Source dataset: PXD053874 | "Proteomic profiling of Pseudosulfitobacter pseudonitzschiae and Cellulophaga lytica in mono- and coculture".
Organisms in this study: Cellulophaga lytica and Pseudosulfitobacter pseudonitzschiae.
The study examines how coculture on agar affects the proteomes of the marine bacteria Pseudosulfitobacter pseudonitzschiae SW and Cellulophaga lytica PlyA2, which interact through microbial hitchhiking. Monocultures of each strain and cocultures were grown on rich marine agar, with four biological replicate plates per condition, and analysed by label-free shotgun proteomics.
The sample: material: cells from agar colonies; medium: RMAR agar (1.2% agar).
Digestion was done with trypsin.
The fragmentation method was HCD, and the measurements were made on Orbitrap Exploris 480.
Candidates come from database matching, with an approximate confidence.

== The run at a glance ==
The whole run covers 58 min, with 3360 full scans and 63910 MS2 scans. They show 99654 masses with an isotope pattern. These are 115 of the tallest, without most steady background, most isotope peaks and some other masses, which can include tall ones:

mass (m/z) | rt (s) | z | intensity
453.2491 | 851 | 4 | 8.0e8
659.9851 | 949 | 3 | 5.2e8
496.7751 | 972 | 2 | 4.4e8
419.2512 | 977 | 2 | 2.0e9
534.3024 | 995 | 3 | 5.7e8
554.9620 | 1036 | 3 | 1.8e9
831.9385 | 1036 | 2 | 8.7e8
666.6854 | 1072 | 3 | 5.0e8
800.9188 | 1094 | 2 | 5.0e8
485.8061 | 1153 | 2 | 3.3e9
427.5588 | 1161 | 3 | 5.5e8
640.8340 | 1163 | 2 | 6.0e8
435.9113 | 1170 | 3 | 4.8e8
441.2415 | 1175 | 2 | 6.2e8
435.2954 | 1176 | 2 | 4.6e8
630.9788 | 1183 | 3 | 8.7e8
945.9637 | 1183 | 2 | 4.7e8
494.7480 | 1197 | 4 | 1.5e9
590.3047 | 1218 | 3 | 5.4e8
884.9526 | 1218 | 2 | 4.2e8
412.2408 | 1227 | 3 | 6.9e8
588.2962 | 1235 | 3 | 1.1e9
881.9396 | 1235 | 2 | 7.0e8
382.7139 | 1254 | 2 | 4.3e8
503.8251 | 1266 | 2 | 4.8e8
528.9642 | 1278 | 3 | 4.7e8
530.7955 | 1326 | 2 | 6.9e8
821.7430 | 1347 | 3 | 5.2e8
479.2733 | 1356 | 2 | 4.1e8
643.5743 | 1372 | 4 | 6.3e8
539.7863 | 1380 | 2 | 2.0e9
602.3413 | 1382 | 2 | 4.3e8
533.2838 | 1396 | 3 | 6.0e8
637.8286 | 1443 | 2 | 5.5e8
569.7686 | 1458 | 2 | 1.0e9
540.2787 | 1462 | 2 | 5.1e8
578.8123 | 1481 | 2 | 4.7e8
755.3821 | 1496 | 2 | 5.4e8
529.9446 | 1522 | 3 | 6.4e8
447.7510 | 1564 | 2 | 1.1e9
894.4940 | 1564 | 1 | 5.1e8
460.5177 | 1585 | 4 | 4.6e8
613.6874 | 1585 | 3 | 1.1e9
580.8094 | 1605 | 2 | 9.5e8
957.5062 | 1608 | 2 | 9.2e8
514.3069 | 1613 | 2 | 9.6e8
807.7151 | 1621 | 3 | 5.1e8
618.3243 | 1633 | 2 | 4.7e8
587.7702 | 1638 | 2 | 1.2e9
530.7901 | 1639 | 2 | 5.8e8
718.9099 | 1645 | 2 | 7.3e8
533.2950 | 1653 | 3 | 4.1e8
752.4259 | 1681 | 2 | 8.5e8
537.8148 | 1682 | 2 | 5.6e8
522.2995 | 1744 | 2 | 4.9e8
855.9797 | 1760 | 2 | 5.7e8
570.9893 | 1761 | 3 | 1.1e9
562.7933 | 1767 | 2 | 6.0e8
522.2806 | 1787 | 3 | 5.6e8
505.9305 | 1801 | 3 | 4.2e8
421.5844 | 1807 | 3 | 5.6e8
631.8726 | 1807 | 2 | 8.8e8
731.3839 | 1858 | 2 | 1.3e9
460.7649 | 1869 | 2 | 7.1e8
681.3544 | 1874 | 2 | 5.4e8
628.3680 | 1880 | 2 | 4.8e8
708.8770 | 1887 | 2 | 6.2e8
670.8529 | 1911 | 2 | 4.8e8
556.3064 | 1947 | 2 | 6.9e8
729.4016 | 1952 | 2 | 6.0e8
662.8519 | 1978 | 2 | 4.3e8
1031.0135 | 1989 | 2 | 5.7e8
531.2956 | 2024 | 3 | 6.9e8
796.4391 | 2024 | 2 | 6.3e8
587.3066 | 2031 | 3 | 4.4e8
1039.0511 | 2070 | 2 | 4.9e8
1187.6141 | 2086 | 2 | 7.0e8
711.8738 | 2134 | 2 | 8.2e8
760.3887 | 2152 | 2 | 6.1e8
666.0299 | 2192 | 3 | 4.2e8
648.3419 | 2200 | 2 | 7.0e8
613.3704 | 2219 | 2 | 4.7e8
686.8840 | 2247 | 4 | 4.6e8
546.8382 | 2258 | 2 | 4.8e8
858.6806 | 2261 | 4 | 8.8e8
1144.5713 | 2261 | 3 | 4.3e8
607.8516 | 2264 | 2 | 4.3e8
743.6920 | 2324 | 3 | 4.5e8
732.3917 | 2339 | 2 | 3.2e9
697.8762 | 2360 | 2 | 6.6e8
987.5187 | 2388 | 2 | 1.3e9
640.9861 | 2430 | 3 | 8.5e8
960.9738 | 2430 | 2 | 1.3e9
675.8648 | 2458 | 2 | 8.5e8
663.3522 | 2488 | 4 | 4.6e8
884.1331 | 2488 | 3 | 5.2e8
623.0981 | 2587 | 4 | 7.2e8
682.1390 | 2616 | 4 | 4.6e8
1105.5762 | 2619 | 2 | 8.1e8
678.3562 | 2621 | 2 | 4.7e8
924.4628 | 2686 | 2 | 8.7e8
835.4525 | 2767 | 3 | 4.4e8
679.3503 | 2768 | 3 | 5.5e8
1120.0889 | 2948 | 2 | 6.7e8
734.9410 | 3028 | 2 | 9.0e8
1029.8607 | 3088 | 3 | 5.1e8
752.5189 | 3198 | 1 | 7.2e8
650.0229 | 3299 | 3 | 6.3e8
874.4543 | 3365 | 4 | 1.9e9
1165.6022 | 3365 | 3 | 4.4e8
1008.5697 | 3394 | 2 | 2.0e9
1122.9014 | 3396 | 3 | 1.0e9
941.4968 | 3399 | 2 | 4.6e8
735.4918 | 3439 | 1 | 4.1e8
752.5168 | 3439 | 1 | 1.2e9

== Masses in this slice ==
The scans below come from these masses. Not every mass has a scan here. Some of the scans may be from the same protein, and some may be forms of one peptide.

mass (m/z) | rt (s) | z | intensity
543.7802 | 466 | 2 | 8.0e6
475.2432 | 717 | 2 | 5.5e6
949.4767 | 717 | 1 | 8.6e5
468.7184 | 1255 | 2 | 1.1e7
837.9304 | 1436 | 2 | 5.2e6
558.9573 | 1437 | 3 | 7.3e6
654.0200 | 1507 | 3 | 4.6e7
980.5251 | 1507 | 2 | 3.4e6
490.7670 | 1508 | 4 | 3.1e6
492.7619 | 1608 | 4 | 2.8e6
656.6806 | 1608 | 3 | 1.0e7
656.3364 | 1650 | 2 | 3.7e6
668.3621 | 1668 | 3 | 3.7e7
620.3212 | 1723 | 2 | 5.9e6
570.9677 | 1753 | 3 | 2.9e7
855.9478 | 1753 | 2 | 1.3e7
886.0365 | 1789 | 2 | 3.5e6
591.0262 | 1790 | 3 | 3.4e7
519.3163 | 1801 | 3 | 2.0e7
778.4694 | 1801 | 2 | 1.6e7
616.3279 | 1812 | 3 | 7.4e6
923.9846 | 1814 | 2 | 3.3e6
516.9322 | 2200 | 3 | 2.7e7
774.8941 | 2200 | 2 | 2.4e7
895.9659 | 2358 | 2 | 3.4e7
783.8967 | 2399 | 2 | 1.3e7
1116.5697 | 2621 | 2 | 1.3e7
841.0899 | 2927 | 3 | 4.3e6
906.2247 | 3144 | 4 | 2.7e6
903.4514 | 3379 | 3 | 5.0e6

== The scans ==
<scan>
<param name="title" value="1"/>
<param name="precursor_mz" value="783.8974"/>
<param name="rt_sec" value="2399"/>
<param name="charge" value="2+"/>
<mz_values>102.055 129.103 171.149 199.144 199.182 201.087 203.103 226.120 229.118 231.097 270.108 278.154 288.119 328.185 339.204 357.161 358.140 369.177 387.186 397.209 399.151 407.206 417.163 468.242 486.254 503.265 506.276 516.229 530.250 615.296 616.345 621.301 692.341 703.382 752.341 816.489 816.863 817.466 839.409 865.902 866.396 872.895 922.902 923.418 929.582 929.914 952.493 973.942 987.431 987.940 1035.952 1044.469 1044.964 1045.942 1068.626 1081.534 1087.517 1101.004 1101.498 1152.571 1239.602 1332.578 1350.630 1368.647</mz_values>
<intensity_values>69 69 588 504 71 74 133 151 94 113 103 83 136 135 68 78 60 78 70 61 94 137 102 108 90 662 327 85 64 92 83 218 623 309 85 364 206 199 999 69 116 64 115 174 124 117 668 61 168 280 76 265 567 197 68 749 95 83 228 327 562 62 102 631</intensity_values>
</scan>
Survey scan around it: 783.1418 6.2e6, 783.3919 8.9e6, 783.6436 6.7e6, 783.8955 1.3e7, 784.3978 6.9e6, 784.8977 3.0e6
Fragment ions:
y3	407.21
y4	506.28
y5	621.30
y6	692.34
y7	839.41
y8	952.49
y9	1081.53
y10	1152.57
y11	1239.60
y12	1368.65
b2	199.14
b3	328.19
b5	486.25
b6	615.30
y12-18	1350.63
b4-18	397.21
b5-18	468.24
a2	171.15
internal AE	201.09
internal VE	229.12
internal ESA-18	270.11
internal ESA	288.12
internal VESA	387.19
internal ESAE	417.16
imm E	102.06
Proposed sequence: VVESAELFADVMTR [99%]
Source protein: ribose-phosphate diphosphokinase (Celly_1774, F0RBH5)

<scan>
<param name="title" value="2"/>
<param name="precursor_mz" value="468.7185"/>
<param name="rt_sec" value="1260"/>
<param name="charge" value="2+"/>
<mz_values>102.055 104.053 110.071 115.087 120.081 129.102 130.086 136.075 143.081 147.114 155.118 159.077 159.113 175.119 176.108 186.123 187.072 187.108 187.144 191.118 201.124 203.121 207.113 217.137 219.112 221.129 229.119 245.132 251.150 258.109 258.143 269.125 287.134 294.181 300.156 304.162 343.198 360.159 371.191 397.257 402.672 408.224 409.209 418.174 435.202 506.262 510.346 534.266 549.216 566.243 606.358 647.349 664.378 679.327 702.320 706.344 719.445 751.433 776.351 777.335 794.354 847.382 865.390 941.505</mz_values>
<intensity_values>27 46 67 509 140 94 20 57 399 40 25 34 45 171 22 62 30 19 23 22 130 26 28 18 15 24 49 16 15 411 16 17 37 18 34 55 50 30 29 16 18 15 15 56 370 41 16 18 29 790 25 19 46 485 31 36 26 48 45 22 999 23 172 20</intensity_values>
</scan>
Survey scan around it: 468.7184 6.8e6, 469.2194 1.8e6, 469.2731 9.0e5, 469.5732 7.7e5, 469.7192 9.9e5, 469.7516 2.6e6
Fragment ions:
y1	175.12
y2	304.16
y3	435.20
y4	566.24
y5	679.33
y6	794.35
y7	865.39
b2	143.08
b3	258.11
b4	371.19
y2-17	287.13
y3-17	418.17
y4-17	549.22
y7-18	847.38
a2	115.09
a4	343.20
internal AD-28	159.08
internal AD	187.07
internal DL-28	201.12
internal LM-28	217.14
internal DL	229.12
internal LM	245.13
internal ADL	300.16
internal DLM	360.16
imm E	102.06
imm M	104.05
Proposed sequence: AADLMMER [99%]
Source protein: ribose-phosphate diphosphokinase (Celly_1774, F0RBH5)

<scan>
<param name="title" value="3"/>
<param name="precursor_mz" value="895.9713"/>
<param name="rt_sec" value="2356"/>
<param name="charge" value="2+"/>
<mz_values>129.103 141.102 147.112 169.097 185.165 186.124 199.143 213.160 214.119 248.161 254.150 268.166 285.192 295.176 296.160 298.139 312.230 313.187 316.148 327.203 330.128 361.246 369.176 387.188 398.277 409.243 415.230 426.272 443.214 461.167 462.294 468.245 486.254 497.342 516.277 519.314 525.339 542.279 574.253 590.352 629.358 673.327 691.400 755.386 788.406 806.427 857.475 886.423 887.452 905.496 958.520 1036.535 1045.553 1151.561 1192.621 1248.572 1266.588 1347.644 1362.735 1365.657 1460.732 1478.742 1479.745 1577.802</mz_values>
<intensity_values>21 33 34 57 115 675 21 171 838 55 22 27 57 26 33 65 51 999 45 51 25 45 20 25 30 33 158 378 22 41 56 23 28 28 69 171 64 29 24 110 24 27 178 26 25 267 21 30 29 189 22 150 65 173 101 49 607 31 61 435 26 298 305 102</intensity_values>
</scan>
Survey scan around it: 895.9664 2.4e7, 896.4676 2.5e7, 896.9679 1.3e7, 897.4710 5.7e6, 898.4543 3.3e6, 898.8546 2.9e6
Fragment ions:
y1	147.11
y2	248.16
y3	361.25
y4	462.29
y5	519.31
y6	590.35
y7	691.40
y8	806.43
y9	905.50
y10	1036.54
y11	1151.56
y12	1266.59
y13	1365.66
y14	1478.74
y15	1577.80
b2	214.12
b3	313.19
b4	426.27
b5	525.34
b7	755.39
y1-18	129.10
y12-18	1248.57
y13-18	1347.64
y14-18	1460.73
b3-18	295.18
b3-17	296.16
b4-17	409.24
a2	186.12
a3	285.19
a4	398.28
a5	497.34
parent-17^2+	887.45
internal VL-28	185.17
internal VV	199.14
internal VL	213.16
internal VDT-18	298.14
internal VVL	312.23
internal VDT	316.15
internal VDD	330.13
internal VDTA	387.19
internal LVDD	443.21
internal VDDM	461.17
y14 13C	1479.75
Proposed sequence: NVVLVDDMVDTAGTLTK [90%]
Source protein: ribose-phosphate diphosphokinase (Celly_1774, F0RBH5)

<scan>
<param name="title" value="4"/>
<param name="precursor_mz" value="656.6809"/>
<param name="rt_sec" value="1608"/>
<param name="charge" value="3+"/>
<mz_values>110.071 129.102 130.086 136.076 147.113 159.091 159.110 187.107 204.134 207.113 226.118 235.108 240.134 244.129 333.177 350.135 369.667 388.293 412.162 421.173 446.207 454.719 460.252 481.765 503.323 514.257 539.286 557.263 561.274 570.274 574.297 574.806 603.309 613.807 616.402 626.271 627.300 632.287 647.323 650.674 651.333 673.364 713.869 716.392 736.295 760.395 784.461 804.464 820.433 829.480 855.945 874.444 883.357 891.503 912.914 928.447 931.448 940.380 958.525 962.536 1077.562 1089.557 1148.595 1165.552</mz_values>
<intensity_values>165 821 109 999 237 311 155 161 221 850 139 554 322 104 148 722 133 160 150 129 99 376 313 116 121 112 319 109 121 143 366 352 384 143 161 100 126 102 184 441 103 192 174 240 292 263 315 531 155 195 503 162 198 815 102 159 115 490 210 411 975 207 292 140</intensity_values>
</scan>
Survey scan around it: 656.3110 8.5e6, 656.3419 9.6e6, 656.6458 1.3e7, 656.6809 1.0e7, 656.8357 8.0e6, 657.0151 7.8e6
Fragment ions:
y1	147.11
y2	204.13
y3	333.18
y6	603.31
y7	716.39
y8	829.48
y9	958.53
y10	1089.56
y11^2+	613.81
y13^2+	713.87
y15^2+	820.43
y16^2+	855.95
b10^2+	570.27
y1-18	129.10
y1-17	130.09
y2-17	187.11
b2-18	240.13
b10-18^2+	561.27
b16-17^2+	874.44
parent-18^3+	650.67
imm H	110.07
Proposed sequence: EKANVISHMELIGNVEGK [99%]
Source protein: ribose-phosphate diphosphokinase (Celly_1774, F0RBH5)
Further peaks fit a co-eluting peptide: YADASGMLDKLK, 2+, precursor 656.34. Ions: b2 235.11, b3 350.14, y3 388.29, b4 421.17, y5 616.40, y7 804.46, y9 962.54, y10 1077.56, y11 1148.60, b11 1165.55

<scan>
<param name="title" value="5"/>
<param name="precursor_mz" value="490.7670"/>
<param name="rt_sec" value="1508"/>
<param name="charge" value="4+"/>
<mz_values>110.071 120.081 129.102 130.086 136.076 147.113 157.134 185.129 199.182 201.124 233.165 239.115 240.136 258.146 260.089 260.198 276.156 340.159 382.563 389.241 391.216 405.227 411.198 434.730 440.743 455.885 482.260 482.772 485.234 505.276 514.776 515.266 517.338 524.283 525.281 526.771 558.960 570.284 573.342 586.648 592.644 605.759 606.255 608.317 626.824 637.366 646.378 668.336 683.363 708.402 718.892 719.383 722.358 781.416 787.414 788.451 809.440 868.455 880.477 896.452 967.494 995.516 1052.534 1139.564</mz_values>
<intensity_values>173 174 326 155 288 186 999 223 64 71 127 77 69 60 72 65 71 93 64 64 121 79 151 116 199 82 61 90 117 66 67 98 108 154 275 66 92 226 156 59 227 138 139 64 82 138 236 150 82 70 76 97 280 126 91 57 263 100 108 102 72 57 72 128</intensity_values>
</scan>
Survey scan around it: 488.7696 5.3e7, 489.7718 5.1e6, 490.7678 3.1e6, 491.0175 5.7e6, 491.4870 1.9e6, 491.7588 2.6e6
Fragment ions:
y1	147.11
y2	276.16
y3	389.24
y4	517.34
y5	646.38
y6	809.44
y6^2+	405.23
y7	880.48
y7^2+	440.74
y8	995.52
y9	1052.53
y9^2+	526.77
y10	1139.56
y10^2+	570.28
y11^2+	626.82
y12^2+	683.36
y13^2+	718.89
y14^2+	787.41
y14^3+	525.28
y15^3+	558.96
y16^3+	592.64
b2	185.13
b5	524.28
b7	708.40
b14^2+	722.36
y1-18	129.10
y1-17	130.09
y2-18	258.15
a2	157.13
internal LS	201.12
internal TH	239.12
internal SGD	260.09
internal TTHA	411.20
imm H	110.07
imm Y	136.08
Proposed sequence: AITTHALLSGDAYEKIEK [99%]
Source protein: ribose-phosphate diphosphokinase (Celly_1774, F0RBH5)

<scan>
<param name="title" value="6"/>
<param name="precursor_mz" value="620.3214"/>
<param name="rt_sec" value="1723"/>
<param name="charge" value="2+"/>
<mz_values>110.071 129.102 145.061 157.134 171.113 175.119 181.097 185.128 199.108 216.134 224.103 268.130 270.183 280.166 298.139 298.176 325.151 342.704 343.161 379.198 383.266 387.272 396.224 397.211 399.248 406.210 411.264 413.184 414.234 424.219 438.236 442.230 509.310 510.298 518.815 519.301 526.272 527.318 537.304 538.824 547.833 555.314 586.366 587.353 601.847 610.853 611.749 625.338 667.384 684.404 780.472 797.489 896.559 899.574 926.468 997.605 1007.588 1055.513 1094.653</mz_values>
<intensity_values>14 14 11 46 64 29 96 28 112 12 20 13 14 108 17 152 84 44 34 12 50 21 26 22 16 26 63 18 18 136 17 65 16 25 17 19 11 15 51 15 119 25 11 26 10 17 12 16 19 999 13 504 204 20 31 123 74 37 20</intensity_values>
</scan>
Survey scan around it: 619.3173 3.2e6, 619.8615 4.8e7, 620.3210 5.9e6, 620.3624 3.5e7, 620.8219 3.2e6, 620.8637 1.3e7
Fragment ions:
y3	413.18
y4	526.27
y5	625.34
y8	926.47
y9	1055.51
b2	185.13
y1-18	129.10
a2	157.13
Proposed sequence: ALESDVVICYK [70%] / something unlisted [30%]
Source protein: ribose-phosphate diphosphokinase (Celly_1774, F0RBH5), if the peptide is right

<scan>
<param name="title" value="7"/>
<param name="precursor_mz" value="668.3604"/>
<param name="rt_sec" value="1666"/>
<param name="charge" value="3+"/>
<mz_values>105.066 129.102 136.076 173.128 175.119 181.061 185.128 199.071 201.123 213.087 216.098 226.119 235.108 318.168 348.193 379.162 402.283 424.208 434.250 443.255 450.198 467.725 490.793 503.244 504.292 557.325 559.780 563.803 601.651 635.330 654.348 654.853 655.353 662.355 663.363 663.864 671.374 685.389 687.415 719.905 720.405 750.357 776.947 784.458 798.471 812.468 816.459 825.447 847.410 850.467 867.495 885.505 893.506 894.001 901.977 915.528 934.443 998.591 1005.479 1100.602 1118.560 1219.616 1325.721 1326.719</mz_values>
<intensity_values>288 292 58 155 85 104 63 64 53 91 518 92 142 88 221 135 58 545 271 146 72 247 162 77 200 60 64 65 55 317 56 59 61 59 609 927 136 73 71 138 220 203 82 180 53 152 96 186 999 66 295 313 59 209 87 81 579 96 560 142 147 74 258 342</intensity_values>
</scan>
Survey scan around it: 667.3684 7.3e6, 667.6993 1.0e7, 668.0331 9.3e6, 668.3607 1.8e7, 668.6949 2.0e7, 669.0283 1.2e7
Fragment ions:
y1	175.12
y5	504.29
y6	635.33
y6^2+	318.17
y7	750.36
y8	847.41
y8^2+	424.21
y9	934.44
y9^2+	467.73
y10	1005.48
y10^2+	503.24
y11	1118.56
y11^2+	559.78
y12	1219.62
y17^2+	901.98
y17^3+	601.65
b2	201.12
b5	557.33
b6	671.37
b7	784.46
b8	885.51
b8^2+	443.26
b9	998.59
b6-17	654.35
b8-18	867.50
b8-18^2+	434.25
b9-18^2+	490.79
a2	173.13
parent-18^3+	662.36
internal IA	185.13
internal PD	213.09
Proposed sequence: SLKLDNLTIASPDMGGSKR [99%]
Source protein: ribose-phosphate diphosphokinase (Celly_1774, F0RBH5)

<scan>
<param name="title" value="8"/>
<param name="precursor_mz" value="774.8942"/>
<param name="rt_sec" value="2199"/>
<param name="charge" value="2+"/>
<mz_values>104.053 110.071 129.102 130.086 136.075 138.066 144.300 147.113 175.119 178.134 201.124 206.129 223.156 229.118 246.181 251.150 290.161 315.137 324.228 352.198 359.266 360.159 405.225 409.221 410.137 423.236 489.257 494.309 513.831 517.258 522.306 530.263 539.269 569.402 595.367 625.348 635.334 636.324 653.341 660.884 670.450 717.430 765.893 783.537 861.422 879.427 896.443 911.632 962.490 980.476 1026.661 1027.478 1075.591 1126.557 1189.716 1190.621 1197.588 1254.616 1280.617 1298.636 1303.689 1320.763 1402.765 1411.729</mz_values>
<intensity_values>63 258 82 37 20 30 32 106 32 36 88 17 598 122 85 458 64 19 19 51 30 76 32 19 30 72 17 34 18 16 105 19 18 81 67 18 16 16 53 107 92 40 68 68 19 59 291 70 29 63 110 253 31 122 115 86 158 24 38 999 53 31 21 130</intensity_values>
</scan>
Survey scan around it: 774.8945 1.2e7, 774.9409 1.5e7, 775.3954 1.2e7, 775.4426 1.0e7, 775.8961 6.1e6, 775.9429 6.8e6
Fragment ions:
y1	175.12
y4	489.26
y5	636.32
y7	896.44
y8	1027.48
y9	1126.56
y10	1197.59
y11	1298.64
y12	1411.73
b2	251.15
b3	352.20
b4	423.24
b5	522.31
b6	653.34
y11-18	1280.62
b4-18	405.23
b6-18	635.33
a2	223.16
a5	494.31
a6	625.35
parent-18^2+	765.89
imm M	104.05
imm H	110.07
imm Y	136.08
Proposed sequence: HITAVMPYFGWAR [99%]
Source protein: ribose-phosphate diphosphokinase (Celly_1774, F0RBH5)
Further peaks fit a co-eluting peptide: DLMYDKITPLLVK, 2+, precursor 774.94. Ions: y1 147.11, b2 229.12, y2 246.18, y3 359.27, b3 360.16, y5 569.40, y6 670.45, y7 783.54, b7 879.43, y8 911.63, b8 980.48, y9 1026.66, y10 1189.72, b10 1190.62, b11 1303.69, y11 1320.76, b12 1402.77

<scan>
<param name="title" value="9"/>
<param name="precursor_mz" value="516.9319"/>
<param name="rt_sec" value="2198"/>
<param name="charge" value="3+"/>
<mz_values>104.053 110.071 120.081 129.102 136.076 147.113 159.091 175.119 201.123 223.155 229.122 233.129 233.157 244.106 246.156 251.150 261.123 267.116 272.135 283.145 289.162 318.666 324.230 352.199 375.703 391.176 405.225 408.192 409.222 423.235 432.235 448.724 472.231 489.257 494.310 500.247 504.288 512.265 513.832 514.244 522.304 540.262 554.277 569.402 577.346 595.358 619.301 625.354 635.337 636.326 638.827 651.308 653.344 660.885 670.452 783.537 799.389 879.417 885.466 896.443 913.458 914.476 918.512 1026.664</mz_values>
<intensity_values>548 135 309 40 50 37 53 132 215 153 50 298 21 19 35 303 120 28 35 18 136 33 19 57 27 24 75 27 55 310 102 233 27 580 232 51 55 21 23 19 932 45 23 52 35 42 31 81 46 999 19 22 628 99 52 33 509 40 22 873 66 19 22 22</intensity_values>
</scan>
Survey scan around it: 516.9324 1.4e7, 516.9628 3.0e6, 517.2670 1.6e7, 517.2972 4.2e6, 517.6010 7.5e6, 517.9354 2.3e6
The same neutral mass as scan 8, at another charge and at about the same time. Recurring here: scan 8's b3, b4, b5, b6, y1, y4, y5 and y7.
Fragment ions:
y1	175.12
y2	246.16
y3	432.24
y4	489.26
y5	636.33
y5^2+	318.67
y6	799.39
y7	896.44
y7^2+	448.72
y8^2+	514.24
b2	251.15
b3	352.20
b4	423.24
b5	522.30
b6	653.34
b7^2+	375.70
b8	913.46
y4-17	472.23
y5-17	619.30
y7-17	879.42
b4-18	405.23
b5-18	504.29
b6-18	635.34
a2	223.16
a5	494.31
a8	885.47
internal PY-28	233.13
internal GW	244.11
internal PY	261.12
internal FGW	391.18
internal PYF	408.19
imm M	104.05
imm H	110.07
imm F	120.08
imm Y	136.08
imm W	159.09
Proposed sequence: HITAVMPYFGWAR [99%]
Source protein: ribose-phosphate diphosphokinase (Celly_1774, F0RBH5)

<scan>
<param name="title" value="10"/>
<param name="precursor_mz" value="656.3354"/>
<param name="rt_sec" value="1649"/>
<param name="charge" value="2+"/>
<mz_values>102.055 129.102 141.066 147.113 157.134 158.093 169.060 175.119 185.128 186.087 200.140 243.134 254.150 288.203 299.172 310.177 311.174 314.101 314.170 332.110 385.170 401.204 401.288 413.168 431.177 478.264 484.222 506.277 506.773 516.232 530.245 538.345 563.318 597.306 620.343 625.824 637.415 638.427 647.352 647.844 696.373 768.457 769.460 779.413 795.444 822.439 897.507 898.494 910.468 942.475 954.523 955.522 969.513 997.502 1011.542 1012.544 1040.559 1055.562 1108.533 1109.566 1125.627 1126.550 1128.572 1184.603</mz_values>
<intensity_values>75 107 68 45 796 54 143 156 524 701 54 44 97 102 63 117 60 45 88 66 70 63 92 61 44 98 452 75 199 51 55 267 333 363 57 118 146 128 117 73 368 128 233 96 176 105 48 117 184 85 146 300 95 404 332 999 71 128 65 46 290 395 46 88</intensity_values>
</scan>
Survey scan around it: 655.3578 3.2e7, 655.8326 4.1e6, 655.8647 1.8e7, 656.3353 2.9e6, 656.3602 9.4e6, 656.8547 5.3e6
Fragment ions:
y1	147.11
y2	310.18
y3	484.22
y4	597.31
y5	696.37
y6	795.44
y7	910.47
y8	997.50
y9	1126.55
b2	185.13
b3	314.17
b4	401.20
b5	516.23
y1-18	129.10
y9-18	1108.53
a2	157.13
internal ESD	332.11
internal ESDV	431.18
imm E	102.06
Proposed sequence: ALESDVVIC[+71.0371]YK picked at isotope +1 [90%]
Source protein: ribose-phosphate diphosphokinase (Celly_1774, F0RBH5)

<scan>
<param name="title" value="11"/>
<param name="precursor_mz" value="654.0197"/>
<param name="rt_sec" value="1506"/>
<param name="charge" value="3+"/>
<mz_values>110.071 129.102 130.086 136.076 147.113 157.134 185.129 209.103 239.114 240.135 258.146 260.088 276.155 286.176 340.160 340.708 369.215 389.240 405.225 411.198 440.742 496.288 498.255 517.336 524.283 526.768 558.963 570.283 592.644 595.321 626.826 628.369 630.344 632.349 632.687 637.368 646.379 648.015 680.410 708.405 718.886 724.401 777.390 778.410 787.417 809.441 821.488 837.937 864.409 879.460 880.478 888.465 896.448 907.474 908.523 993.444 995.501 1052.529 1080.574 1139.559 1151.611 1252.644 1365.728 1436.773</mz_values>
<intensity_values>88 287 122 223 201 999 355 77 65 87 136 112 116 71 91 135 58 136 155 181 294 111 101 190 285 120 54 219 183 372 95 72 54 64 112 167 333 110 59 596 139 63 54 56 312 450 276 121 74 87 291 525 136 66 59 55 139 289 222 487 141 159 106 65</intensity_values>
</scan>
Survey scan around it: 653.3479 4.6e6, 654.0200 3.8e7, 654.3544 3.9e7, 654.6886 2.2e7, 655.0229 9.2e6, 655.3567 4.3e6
Same neutral mass as scan 5, in a different charge state and at about the same time. The peaks in common include scan 5's y9^2+, y10, y10^2+, y11^2+, y13^2+, y14^2+, y15^3+ and y16^3+.
Fragment ions:
y1	147.11
y2	276.16
y3	389.24
y4	517.34
y5	646.38
y6	809.44
y6^2+	405.23
y7	880.48
y7^2+	440.74
y8	995.50
y8^2+	498.26
y9	1052.53
y9^2+	526.77
y10	1139.56
y10^2+	570.28
y11	1252.64
y11^2+	626.83
y12	1365.73
y13	1436.77
y13^2+	718.89
y14^2+	787.42
y15^2+	837.94
y15^3+	558.96
y16^2+	888.47
y16^3+	592.64
y17^3+	630.34
b2	185.13
b3	286.18
b5	524.28
b6	595.32
b7	708.41
b8	821.49
b9	908.52
b11	1080.57
b12	1151.61
b17^2+	907.47
y1-18	129.10
y1-17	130.09
y2-18	258.15
y5-18	628.37
y14-18^2+	778.41
y16-18^2+	879.46
b4-18	369.22
a2	157.13
a5	496.29
a7	680.41
parent-18^3+	648.02
internal HA	209.10
internal TH	239.11
internal SGD	260.09
internal TTH	340.16
internal TTHA	411.20
imm H	110.07
imm Y	136.08
Proposed sequence: AITTHALLSGDAYEKIEK [99%]
Source protein: ribose-phosphate diphosphokinase (Celly_1774, F0RBH5)

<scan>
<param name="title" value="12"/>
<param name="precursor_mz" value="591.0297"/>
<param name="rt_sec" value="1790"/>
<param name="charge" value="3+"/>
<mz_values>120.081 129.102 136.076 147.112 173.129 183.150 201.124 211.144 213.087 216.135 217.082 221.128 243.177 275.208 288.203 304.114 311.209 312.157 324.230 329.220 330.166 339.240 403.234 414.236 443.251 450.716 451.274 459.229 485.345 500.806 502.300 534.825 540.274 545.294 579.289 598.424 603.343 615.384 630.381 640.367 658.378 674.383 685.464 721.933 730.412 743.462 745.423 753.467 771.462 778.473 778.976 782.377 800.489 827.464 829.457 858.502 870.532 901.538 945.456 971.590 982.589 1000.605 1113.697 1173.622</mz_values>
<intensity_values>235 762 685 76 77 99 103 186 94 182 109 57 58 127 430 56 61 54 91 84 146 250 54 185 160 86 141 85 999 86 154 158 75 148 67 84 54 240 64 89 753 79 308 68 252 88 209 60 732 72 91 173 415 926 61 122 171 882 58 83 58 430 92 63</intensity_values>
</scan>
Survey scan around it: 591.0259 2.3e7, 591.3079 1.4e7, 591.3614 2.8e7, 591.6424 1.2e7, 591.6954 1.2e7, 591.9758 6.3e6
Fragment ions:
y1	147.11
y2	275.21
y4	485.35
y4^2+	243.18
y5	598.42
y6	685.46
y7	800.49
y8	901.54
y8^2+	451.27
y9	1000.61
y9^2+	500.81
y10	1113.70
y13^2+	721.93
y14^2+	778.47
b2	216.14
b3	329.22
b5	545.29
b6	658.38
b7	771.46
b8	870.53
y1-18	129.10
y9-18	982.59
b3-18	311.21
b6-18	640.37
a6	630.38
internal LS-28	173.13
internal IP-28	183.15
internal LS	201.12
internal IP	211.14
internal SE	217.08
internal TDS	304.11
internal LSE-18	312.16
internal IPL	324.23
internal LSE	330.17
internal PLK	339.24
internal LSEL	443.25
y14^2+ 13C	778.98
Proposed sequence: SKLSELIVTDSIPLKK [90%]
Source protein: ribose-phosphate diphosphokinase (Celly_1774, F0RBH5)
Further peaks fit a co-eluting peptide: FTKYQNYPDIVDLR, 3+, precursor 591.31. Ions: y2 288.20, y3 403.23, y4 502.30, y5 615.38, y6 730.41, y7 827.46

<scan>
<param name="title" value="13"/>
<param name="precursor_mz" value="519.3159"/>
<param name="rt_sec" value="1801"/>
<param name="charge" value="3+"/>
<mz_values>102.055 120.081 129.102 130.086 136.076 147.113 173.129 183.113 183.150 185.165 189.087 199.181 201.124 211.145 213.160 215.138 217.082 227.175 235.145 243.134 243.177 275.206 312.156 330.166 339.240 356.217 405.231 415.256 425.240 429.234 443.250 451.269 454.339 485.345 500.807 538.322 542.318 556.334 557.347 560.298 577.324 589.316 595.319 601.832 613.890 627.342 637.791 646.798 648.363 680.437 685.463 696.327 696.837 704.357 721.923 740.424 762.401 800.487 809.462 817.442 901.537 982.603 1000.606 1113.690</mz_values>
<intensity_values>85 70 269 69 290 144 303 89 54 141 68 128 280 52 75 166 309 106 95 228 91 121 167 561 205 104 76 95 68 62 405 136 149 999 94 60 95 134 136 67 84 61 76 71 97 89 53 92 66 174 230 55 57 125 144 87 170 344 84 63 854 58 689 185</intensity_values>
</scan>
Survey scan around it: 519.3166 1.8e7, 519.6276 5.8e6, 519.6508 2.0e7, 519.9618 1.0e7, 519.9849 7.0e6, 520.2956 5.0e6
Against scan 12, this peptide measures about 215.14 Da lighter. Recurring here: scan 12's y6, y7, y8, y8^2+, y9, y9^2+, y10 and y13^2+. Moved by the same mass: that scan's b7 to 556.33 (b5 here).
Fragment ions:
y1	147.11
y2	275.21
y4	485.35
y4^2+	243.18
y6	685.46
y7	800.49
y8	901.54
y8^2+	451.27
y9	1000.61
y9^2+	500.81
y10	1113.69
y10^2+	557.35
y11^2+	613.89
y13^2+	721.92
b2	201.12
b3	330.17
b4	443.25
b5	556.33
y1-18	129.10
y1-17	130.09
y9-18	982.60
b2-18	183.11
b3-18	312.16
b4-18	425.24
b5-18	538.32
a2	173.13
a4	415.26
internal IP-28	183.15
internal IV-28	185.17
internal SE-28	189.09
internal LI-28	199.18
internal IP	211.15
internal IV	213.16
internal EL-28	215.14
internal SE	217.08
internal LI	227.18
internal EL	243.13
internal PLK	339.24
internal ELI	356.22
internal IVTD	429.23
imm E	102.06
Proposed sequence: LSELIVTDSIPLKK [99%]
Source protein: ribose-phosphate diphosphokinase (Celly_1774, F0RBH5)

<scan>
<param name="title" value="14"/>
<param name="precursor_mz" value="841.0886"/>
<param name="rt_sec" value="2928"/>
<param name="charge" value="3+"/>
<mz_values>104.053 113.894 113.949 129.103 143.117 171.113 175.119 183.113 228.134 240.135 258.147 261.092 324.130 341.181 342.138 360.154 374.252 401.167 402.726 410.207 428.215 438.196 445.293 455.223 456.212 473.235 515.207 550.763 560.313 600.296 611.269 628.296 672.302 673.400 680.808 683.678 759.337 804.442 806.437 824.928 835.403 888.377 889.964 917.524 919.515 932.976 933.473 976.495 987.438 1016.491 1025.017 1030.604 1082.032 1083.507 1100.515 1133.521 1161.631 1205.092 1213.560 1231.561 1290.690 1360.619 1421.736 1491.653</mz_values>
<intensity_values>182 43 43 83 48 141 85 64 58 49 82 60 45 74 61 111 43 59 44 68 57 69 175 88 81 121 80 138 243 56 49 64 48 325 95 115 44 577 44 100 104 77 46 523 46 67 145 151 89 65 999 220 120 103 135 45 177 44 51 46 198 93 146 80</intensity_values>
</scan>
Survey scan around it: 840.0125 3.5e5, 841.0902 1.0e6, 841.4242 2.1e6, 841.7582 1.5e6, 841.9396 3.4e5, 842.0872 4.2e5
Fragment ions:
y1	175.12
y3	374.25
y4	445.29
y5	560.31
y6	673.40
y7	804.44
y7^2+	402.73
y8	917.52
y9	1030.60
y10	1161.63
y11	1290.69
y12	1421.74
y14^2+	824.93
y16^2+	932.98
y17^2+	976.50
y18^2+	1025.02
y19^2+	1082.03
b2	171.11
b3	258.15
b5	473.24
b10	987.44
b11	1100.52
b12	1231.56
b13	1360.62
b14	1491.65
y18-17^2+	1016.49
b3-18	240.14
b4-18	341.18
b5-18	455.22
b5-17	456.21
b11-17	1083.51
b12-18	1213.56
a2	143.12
parent-17^3+	835.40
internal NL	228.13
internal ME	261.09
internal GSTN	360.15
internal PSSE	401.17
internal PSSEN	515.21
internal PSSENL	628.30
imm M	104.05
y16^2+ 13C	933.47
Proposed sequence: IGSTNPSSENLMEMLLMLDAAKR [99%]
Source protein: ribose-phosphate diphosphokinase (Celly_1774, F0RBH5)

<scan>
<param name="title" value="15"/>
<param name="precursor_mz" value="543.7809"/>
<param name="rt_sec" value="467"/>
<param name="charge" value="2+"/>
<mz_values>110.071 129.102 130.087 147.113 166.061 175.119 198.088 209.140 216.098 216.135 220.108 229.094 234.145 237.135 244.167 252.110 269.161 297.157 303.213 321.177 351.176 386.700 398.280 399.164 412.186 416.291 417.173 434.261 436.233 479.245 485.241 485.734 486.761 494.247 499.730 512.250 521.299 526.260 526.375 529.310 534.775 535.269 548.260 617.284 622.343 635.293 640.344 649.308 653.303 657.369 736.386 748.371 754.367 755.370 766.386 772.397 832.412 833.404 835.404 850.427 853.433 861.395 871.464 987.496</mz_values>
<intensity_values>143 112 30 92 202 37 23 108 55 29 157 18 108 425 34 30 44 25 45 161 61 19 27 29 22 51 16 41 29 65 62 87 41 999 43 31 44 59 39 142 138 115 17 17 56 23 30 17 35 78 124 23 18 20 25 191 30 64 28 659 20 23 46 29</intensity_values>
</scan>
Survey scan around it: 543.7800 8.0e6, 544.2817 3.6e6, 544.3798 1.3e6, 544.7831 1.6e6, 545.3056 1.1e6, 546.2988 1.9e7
Fragment ions:
y1	147.11
y2	234.15
y3	321.18
y4	434.26
y5	521.30
y6	622.34
y7	736.39
y8	850.43
y9	987.50
y9^2+	494.25
b2	237.14
b3	351.18
b6	653.30
b7	766.39
y1-18	129.10
y1-17	130.09
y2-18	216.14
y8-18	832.41
y8-17	833.40
y9-18^2+	485.24
y9-17^2+	485.73
b5-18	548.26
b6-18	635.29
b7-18	748.37
b8-18	835.40
a2	209.14
parent-18^2+	534.78
parent-17^2+	535.27
internal NT-18	198.09
internal NT	216.10
internal NN	229.09
internal HN	252.11
internal NNTS	417.17
imm H	110.07
Proposed sequence: VHNNTSISSK [99%]
Source protein: ribose-phosphate diphosphokinase (Celly_1774, F0RBH5)

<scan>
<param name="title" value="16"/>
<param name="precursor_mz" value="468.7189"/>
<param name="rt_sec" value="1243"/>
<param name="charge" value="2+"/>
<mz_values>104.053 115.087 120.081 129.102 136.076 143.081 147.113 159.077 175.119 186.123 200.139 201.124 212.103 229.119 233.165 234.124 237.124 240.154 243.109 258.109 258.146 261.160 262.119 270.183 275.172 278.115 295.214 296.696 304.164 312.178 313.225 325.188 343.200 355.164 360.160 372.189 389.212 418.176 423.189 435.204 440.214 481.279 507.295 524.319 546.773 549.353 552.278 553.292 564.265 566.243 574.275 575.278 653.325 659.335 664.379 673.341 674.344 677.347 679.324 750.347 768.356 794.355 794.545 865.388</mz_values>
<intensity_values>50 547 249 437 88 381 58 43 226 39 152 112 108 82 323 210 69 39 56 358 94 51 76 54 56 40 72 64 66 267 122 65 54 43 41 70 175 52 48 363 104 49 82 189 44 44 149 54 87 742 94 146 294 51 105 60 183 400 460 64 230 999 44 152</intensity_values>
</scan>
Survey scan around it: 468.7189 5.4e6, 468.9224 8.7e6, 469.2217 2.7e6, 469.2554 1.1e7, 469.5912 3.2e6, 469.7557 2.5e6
The same precursor as scan 2 and at about the same time. Recurring here: scan 2's b3, y1, y2, y3, y4, y5, y6 and y7.
Fragment ions:
y1	175.12
y2	304.16
y3	435.20
y4	566.24
y5	679.32
y6	794.36
y7	865.39
b2	143.08
b3	258.11
y3-17	418.18
a2	115.09
internal DL-28	201.12
internal DL	229.12
internal DLM	360.16
imm M	104.05
Proposed sequence: AADLMMER [99%]
Source protein: ribose-phosphate diphosphokinase (Celly_1774, F0RBH5)
Further peaks fit a co-eluting peptide: AKLPNLDTYNQK, 3+, precursor 468.92. Ions: y1 147.11, b2 200.14, y2 275.17, b3 313.23, y3 389.21, b5 524.32, y4 552.28, y5 653.33, y6 768.36

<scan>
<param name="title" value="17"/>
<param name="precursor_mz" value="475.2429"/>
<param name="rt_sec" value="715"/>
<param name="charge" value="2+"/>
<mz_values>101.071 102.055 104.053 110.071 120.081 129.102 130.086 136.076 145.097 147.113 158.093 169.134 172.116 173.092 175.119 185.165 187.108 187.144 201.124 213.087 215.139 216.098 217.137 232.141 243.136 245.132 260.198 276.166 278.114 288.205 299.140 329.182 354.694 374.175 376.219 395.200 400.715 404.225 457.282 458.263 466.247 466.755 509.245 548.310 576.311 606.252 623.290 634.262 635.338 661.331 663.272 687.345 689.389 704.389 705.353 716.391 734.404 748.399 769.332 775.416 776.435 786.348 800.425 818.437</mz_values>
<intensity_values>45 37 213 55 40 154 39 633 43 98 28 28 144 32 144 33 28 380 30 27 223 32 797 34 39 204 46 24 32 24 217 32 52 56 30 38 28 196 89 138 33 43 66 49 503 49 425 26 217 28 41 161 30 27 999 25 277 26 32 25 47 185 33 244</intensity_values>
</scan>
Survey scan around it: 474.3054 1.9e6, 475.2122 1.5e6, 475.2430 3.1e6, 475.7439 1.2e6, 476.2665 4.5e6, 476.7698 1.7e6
Fragment ions:
y1	175.12
y2	276.17
y4	404.23
y6	576.31
y7	705.35
y8	818.44
b2	245.13
b3	374.18
y1-17	158.09
y7-18	687.35
y8-18	800.43
y8-18^2+	400.72
a2	217.14
internal TA-28	145.10
internal TA	173.09
internal LE-28	215.14
internal LE	243.14
imm E	102.06
imm M	104.05
Proposed sequence: MLETAGATR [99%]
Source protein: ribose-phosphate diphosphokinase (Celly_1774, F0RBH5)

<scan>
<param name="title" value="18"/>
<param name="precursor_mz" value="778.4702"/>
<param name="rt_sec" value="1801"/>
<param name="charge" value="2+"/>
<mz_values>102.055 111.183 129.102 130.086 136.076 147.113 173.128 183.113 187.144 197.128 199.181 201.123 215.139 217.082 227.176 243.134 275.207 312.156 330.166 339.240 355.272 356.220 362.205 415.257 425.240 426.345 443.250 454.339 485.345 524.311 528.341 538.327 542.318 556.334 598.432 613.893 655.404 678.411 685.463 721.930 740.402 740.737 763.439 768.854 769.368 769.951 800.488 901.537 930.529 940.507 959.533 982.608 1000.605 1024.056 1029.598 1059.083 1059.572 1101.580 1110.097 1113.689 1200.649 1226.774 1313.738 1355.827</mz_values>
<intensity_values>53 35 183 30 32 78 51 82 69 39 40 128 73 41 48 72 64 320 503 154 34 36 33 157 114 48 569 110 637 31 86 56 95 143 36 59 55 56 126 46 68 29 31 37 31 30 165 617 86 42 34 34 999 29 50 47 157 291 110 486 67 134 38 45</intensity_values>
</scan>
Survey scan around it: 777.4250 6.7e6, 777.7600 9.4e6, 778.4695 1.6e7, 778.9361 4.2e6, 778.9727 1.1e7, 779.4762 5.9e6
The same neutral mass as scan 13, in a different charge state and at about the same time. The peaks in common include scan 13's y4, y6, y7, y8, y9, y10, y11^2+ and y13^2+.
Fragment ions:
y1	147.11
y2	275.21
y4	485.35
y5	598.43
y6	685.46
y7	800.49
y8	901.54
y9	1000.61
y10	1113.69
y11	1226.77
y11^2+	613.89
y12	1355.83
y12^2+	678.41
y13^2+	721.93
b2	201.12
b3	330.17
b4	443.25
b5	556.33
b6	655.40
y1-18	129.10
y1-17	130.09
b2-18	183.11
b3-18	312.16
b4-18	425.24
b5-18	538.33
b9-18	940.51
a2	173.13
a4	415.26
a5	528.34
parent-17^2+	769.95
internal LI-28	199.18
internal EL-28	215.14
internal SE	217.08
internal LI	227.18
internal EL	243.13
internal PLK	339.24
internal ELI	356.22
imm E	102.06
Proposed sequence: LSELIVTDSIPLKK [99%]
Source protein: ribose-phosphate diphosphokinase (Celly_1774, F0RBH5)

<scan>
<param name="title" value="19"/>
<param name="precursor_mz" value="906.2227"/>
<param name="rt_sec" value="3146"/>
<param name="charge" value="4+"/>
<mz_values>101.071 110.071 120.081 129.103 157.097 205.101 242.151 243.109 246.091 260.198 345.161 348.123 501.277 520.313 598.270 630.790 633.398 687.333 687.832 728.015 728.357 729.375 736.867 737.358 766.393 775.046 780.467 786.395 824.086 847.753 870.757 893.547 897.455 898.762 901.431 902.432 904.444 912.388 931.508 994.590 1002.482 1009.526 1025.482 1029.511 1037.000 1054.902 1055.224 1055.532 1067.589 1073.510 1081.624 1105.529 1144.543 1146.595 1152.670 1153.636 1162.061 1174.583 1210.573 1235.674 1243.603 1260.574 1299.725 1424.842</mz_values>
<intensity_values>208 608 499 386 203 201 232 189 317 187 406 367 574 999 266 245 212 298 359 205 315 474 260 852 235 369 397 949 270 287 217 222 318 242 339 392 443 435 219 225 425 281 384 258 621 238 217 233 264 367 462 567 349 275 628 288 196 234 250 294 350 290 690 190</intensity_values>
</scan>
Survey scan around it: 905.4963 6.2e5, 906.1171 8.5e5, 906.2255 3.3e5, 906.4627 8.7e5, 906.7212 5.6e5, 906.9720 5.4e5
Fragment ions:
y2	260.20
y4	520.31
y5	633.40
y6	780.47
y7	893.55
y8	994.59
y9	1081.62
y10	1152.67
y11	1299.73
b3	348.12
b5	598.27
b8	912.39
b9	1025.48
b11	1210.57
b18^2+	1037.00
b19^2+	1105.53
b19^3+	737.36
b20^2+	1162.06
b20^3+	775.05
b22^3+	847.75
y1-18	129.10
a2	205.10
internal QI	242.15
imm Q	101.07
imm H	110.07
imm F	120.08
Proposed sequence: TMDLHADQIQGFFEKPVDHLFASTLFLPYLK [99%]
Source protein: ribose-phosphate diphosphokinase (Celly_1774, F0RBH5)

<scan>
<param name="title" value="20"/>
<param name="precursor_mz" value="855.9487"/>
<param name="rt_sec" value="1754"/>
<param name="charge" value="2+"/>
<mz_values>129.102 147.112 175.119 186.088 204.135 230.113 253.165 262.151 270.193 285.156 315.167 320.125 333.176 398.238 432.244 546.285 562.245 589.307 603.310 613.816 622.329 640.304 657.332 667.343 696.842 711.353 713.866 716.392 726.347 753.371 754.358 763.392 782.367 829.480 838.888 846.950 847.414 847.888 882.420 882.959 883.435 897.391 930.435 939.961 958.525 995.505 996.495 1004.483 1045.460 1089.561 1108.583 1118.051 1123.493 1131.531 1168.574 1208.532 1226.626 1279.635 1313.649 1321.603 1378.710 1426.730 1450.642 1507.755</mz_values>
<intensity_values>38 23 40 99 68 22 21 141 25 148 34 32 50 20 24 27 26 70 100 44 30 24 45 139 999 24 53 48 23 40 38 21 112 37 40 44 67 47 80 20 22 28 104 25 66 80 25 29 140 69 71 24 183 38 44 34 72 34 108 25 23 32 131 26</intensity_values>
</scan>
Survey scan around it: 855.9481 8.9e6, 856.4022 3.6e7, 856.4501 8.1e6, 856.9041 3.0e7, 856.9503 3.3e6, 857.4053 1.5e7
Against scan 4, this peptide measures about 257.14 Da lighter. The peaks in common include that scan's y3, y6, y7, y8, y9, y10, y11^2+ and y13^2+.
Fragment ions:
y1	147.11
y2	204.14
y3	333.18
y4	432.24
y5	546.29
y6	603.31
y7	716.39
y8	829.48
y9	958.53
y10	1089.56
y11	1226.63
y11^2+	613.82
y12	1313.65
y12^2+	657.33
y13	1426.73
y13^2+	713.87
y14^2+	763.39
b2	186.09
b3	285.16
b4	398.24
b6	622.33
b7	753.37
b8	882.42
b9	995.51
b10	1108.58
b12	1279.64
b13	1378.71
b14	1507.76
y1-18	129.10
y3-18	315.17
parent-18^2+	846.95
Proposed sequence: ANVISHMELIGNVEGK [99%]
Source protein: ribose-phosphate diphosphokinase (Celly_1774, F0RBH5)
Further peaks fit a co-eluting peptide: GFDIRPEDDYLESR, 2+, precursor 856.40. Ions: y1 175.12, y2 262.15, b3 320.13, b5 589.31, y5 667.34, y6 782.37, y7 897.39, b8 930.44, b9 1045.46, y9 1123.49, b11 1321.60, b12 1450.64

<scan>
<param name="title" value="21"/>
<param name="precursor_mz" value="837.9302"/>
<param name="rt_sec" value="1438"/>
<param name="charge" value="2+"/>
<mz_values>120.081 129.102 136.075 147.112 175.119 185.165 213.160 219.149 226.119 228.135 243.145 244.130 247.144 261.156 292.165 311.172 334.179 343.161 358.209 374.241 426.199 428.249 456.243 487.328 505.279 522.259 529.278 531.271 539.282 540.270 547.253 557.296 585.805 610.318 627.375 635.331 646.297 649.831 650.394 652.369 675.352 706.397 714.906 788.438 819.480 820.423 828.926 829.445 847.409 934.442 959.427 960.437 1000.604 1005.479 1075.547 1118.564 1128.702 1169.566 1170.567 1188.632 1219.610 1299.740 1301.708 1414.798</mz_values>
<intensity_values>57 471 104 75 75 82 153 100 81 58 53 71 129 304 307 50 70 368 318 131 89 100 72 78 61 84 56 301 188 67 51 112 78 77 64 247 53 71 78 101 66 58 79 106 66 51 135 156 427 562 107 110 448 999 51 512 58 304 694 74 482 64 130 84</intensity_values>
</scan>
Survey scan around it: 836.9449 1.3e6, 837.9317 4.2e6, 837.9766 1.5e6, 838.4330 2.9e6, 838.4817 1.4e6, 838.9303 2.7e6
Against scan 7, this peptide measures about 328.21 Da lighter. Shared peaks include scan 7's y1, y6, y8, y9, y10, y11 and y12. Shifted by that mass: scan 7's b6 to 343.16 (b3 here), b7 to 456.24 (b4 here), b8 to 557.30 (b5 here).
Fragment ions:
y1	175.12
y6	635.33
y8	847.41
y9	934.44
y10	1005.48
y11	1118.56
y12	1219.61
b3	343.16
b4	456.24
b5	557.30
b5-18	539.28
b5-17	540.27
b6-18	652.37
a4	428.25
parent-18^2+	828.93
internal NL	228.14
Proposed sequence: LDNLTIASPDMGGSKR [99%]
Source protein: ribose-phosphate diphosphokinase (Celly_1774, F0RBH5)

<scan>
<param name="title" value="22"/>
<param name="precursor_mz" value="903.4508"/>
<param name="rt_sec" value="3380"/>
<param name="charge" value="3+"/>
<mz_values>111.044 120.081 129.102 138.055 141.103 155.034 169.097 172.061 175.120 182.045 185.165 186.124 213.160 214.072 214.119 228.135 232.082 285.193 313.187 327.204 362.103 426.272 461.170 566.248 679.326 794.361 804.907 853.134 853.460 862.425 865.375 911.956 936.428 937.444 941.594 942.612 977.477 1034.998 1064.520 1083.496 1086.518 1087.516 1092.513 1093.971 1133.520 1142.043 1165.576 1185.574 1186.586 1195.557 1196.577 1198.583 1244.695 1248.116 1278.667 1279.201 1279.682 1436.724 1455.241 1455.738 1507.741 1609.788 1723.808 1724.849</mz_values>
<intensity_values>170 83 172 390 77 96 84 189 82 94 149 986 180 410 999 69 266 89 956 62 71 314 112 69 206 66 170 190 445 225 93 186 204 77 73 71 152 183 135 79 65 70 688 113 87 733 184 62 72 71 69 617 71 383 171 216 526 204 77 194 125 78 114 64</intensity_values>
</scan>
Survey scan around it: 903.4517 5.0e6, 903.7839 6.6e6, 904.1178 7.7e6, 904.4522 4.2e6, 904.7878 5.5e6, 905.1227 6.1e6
Relative to scan 3, this peptide measures about 917.40 Da heavier. Shared peaks include that scan's b2, b3 and b4. Moved by the same mass: that scan's y1 to 1064.52 (y9 here), y2 to 1165.58 (y10 here), y3 to 1278.67 (y11 here), y5 to 1436.72 (y13 here), y6 to 1507.74 (y14 here).
Fragment ions:
y1	175.12
y4	566.25
y5	679.33
y6	794.36
y8	936.43
y9	1064.52
y10	1165.58
y11	1278.67
y13	1436.72
y14	1507.74
y15^2+	804.91
y16^2+	862.43
y17^2+	911.96
y18^2+	977.48
y19^2+	1035.00
y20^2+	1092.51
y21^2+	1142.04
y22^2+	1198.58
y23^2+	1248.12
b2	214.12
b3	313.19
b4	426.27
y21-17^2+	1133.52
b10-17	1083.50
a2	186.12
a3	285.19
internal VL-28	185.17
internal VL	213.16
internal DDM	362.10
internal VDDM	461.17
Proposed sequence: NVVLVDDMVDTAGTLTKAADLMMER [99%]
Source protein: ribose-phosphate diphosphokinase (Celly_1774, F0RBH5)

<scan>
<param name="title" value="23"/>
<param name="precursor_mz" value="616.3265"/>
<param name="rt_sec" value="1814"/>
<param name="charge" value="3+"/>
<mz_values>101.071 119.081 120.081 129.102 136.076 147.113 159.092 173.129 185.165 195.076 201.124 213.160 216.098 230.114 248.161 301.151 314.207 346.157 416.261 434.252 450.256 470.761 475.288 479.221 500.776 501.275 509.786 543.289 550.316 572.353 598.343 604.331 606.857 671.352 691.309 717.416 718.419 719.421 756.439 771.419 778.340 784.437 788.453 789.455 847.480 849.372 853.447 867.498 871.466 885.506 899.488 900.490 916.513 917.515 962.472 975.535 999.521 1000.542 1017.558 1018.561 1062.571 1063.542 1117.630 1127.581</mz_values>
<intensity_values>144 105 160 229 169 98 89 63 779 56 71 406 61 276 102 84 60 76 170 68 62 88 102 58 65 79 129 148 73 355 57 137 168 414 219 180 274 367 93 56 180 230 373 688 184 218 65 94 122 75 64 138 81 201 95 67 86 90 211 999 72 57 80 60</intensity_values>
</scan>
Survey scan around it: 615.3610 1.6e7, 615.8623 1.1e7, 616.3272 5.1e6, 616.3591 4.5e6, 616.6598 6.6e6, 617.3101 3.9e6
Against scan 7, this peptide measures about 156.10 Da lighter. The peaks in common include that scan's b2 and b8. Shifted by that mass, divided by the ion's charge: scan 7's y6 to 479.22 (y5 here), y8 to 691.31 (y7 here), y8^2+ to 346.16 (y7^2+ here), y9 to 778.34 (y8 here), y10 to 849.37 (y9 here).
Fragment ions:
y1	147.11
y5	479.22
y7	691.31
y7^2+	346.16
y8	778.34
y9	849.37
y10	962.47
b2	201.12
b8	885.51
y1-18	129.10
y17-18^2+	871.47
b8-18	867.50
b8-18^2+	434.25
a2	173.13
Proposed sequence: SLKLDNLTIASPDMGGSK [90%]
Source protein: ribose-phosphate diphosphokinase (Celly_1774, F0RBH5)
Further peaks fit a co-eluting peptide: LVTQALENLTK, 2+, precursor 615.36. Ions: b2 213.16, y2 248.16, b3 314.21, y4 475.29, y5 604.33, y6 717.42, y7 788.45, y8 916.51, y9 1017.56

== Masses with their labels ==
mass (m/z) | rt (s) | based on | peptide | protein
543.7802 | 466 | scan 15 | VHNNTSISSK | ribose-phosphate diphosphokinase (F0RBH5)
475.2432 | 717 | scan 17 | MLETAGATR | ribose-phosphate diphosphokinase (F0RBH5)
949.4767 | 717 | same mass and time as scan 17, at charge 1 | MLETAGATR | ribose-phosphate diphosphokinase (F0RBH5)
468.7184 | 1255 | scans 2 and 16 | AADLMMER | ribose-phosphate diphosphokinase (F0RBH5)
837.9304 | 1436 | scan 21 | LDNLTIASPDMGGSKR | ribose-phosphate diphosphokinase (F0RBH5)
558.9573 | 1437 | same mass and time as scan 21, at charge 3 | LDNLTIASPDMGGSKR | ribose-phosphate diphosphokinase (F0RBH5)
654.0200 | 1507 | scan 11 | AITTHALLSGDAYEKIEK | ribose-phosphate diphosphokinase (F0RBH5)
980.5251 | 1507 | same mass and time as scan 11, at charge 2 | AITTHALLSGDAYEKIEK | ribose-phosphate diphosphokinase (F0RBH5)
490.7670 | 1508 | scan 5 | AITTHALLSGDAYEKIEK | ribose-phosphate diphosphokinase (F0RBH5)
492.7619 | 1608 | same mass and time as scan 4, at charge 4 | EKANVISHMELIGNVEGK | ribose-phosphate diphosphokinase (F0RBH5)
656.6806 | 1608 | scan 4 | EKANVISHMELIGNVEGK | ribose-phosphate diphosphokinase (F0RBH5)
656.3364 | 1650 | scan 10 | ALESDVVIC[+71.0371]YK picked at isotope +1 | ribose-phosphate diphosphokinase (F0RBH5)
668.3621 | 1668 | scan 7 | SLKLDNLTIASPDMGGSKR | ribose-phosphate diphosphokinase (F0RBH5)
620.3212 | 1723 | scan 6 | ALESDVVICYK (uncertain) | ribose-phosphate diphosphokinase (F0RBH5), if the peptide is right
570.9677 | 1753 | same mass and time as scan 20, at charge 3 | ANVISHMELIGNVEGK | ribose-phosphate diphosphokinase (F0RBH5)
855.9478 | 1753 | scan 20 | ANVISHMELIGNVEGK | ribose-phosphate diphosphokinase (F0RBH5)
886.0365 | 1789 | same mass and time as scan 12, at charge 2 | SKLSELIVTDSIPLKK | ribose-phosphate diphosphokinase (F0RBH5)
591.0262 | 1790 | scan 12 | SKLSELIVTDSIPLKK | ribose-phosphate diphosphokinase (F0RBH5)
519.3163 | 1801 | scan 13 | LSELIVTDSIPLKK | ribose-phosphate diphosphokinase (F0RBH5)
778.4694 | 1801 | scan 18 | LSELIVTDSIPLKK | ribose-phosphate diphosphokinase (F0RBH5)
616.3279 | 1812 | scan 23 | SLKLDNLTIASPDMGGSK | ribose-phosphate diphosphokinase (F0RBH5)
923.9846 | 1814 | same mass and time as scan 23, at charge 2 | SLKLDNLTIASPDMGGSK | ribose-phosphate diphosphokinase (F0RBH5)
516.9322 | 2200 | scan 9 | HITAVMPYFGWAR | ribose-phosphate diphosphokinase (F0RBH5)
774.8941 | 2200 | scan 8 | HITAVMPYFGWAR | ribose-phosphate diphosphokinase (F0RBH5)
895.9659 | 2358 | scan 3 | NVVLVDDMVDTAGTLTK | ribose-phosphate diphosphokinase (F0RBH5)
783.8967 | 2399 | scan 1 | VVESAELFADVMTR | ribose-phosphate diphosphokinase (F0RBH5)
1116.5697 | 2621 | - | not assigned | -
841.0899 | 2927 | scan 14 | IGSTNPSSENLMEMLLMLDAAKR | ribose-phosphate diphosphokinase (F0RBH5)
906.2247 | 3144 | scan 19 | TMDLHADQIQGFFEKPVDHLFASTLFLPYLK | ribose-phosphate diphosphokinase (F0RBH5)
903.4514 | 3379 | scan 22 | NVVLVDDMVDTAGTLTKAADLMMER | ribose-phosphate diphosphokinase (F0RBH5)

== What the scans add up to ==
- Scans 1, 2, 3, 4, 5, 7, 8, 9, 10, 11, 12, 13, 14, 15, 16, 17, 18, 19, 20, 21, 22 and 23: 18 peptides of ribose-phosphate diphosphokinase (Celly_1774, F0RBH5). These scans cover residues 60-82, 87-99, 118-126, 129-178, 185-195, 198-240, 247-280 and 287-310 of its 313 residues. Scan 6 may belong here too.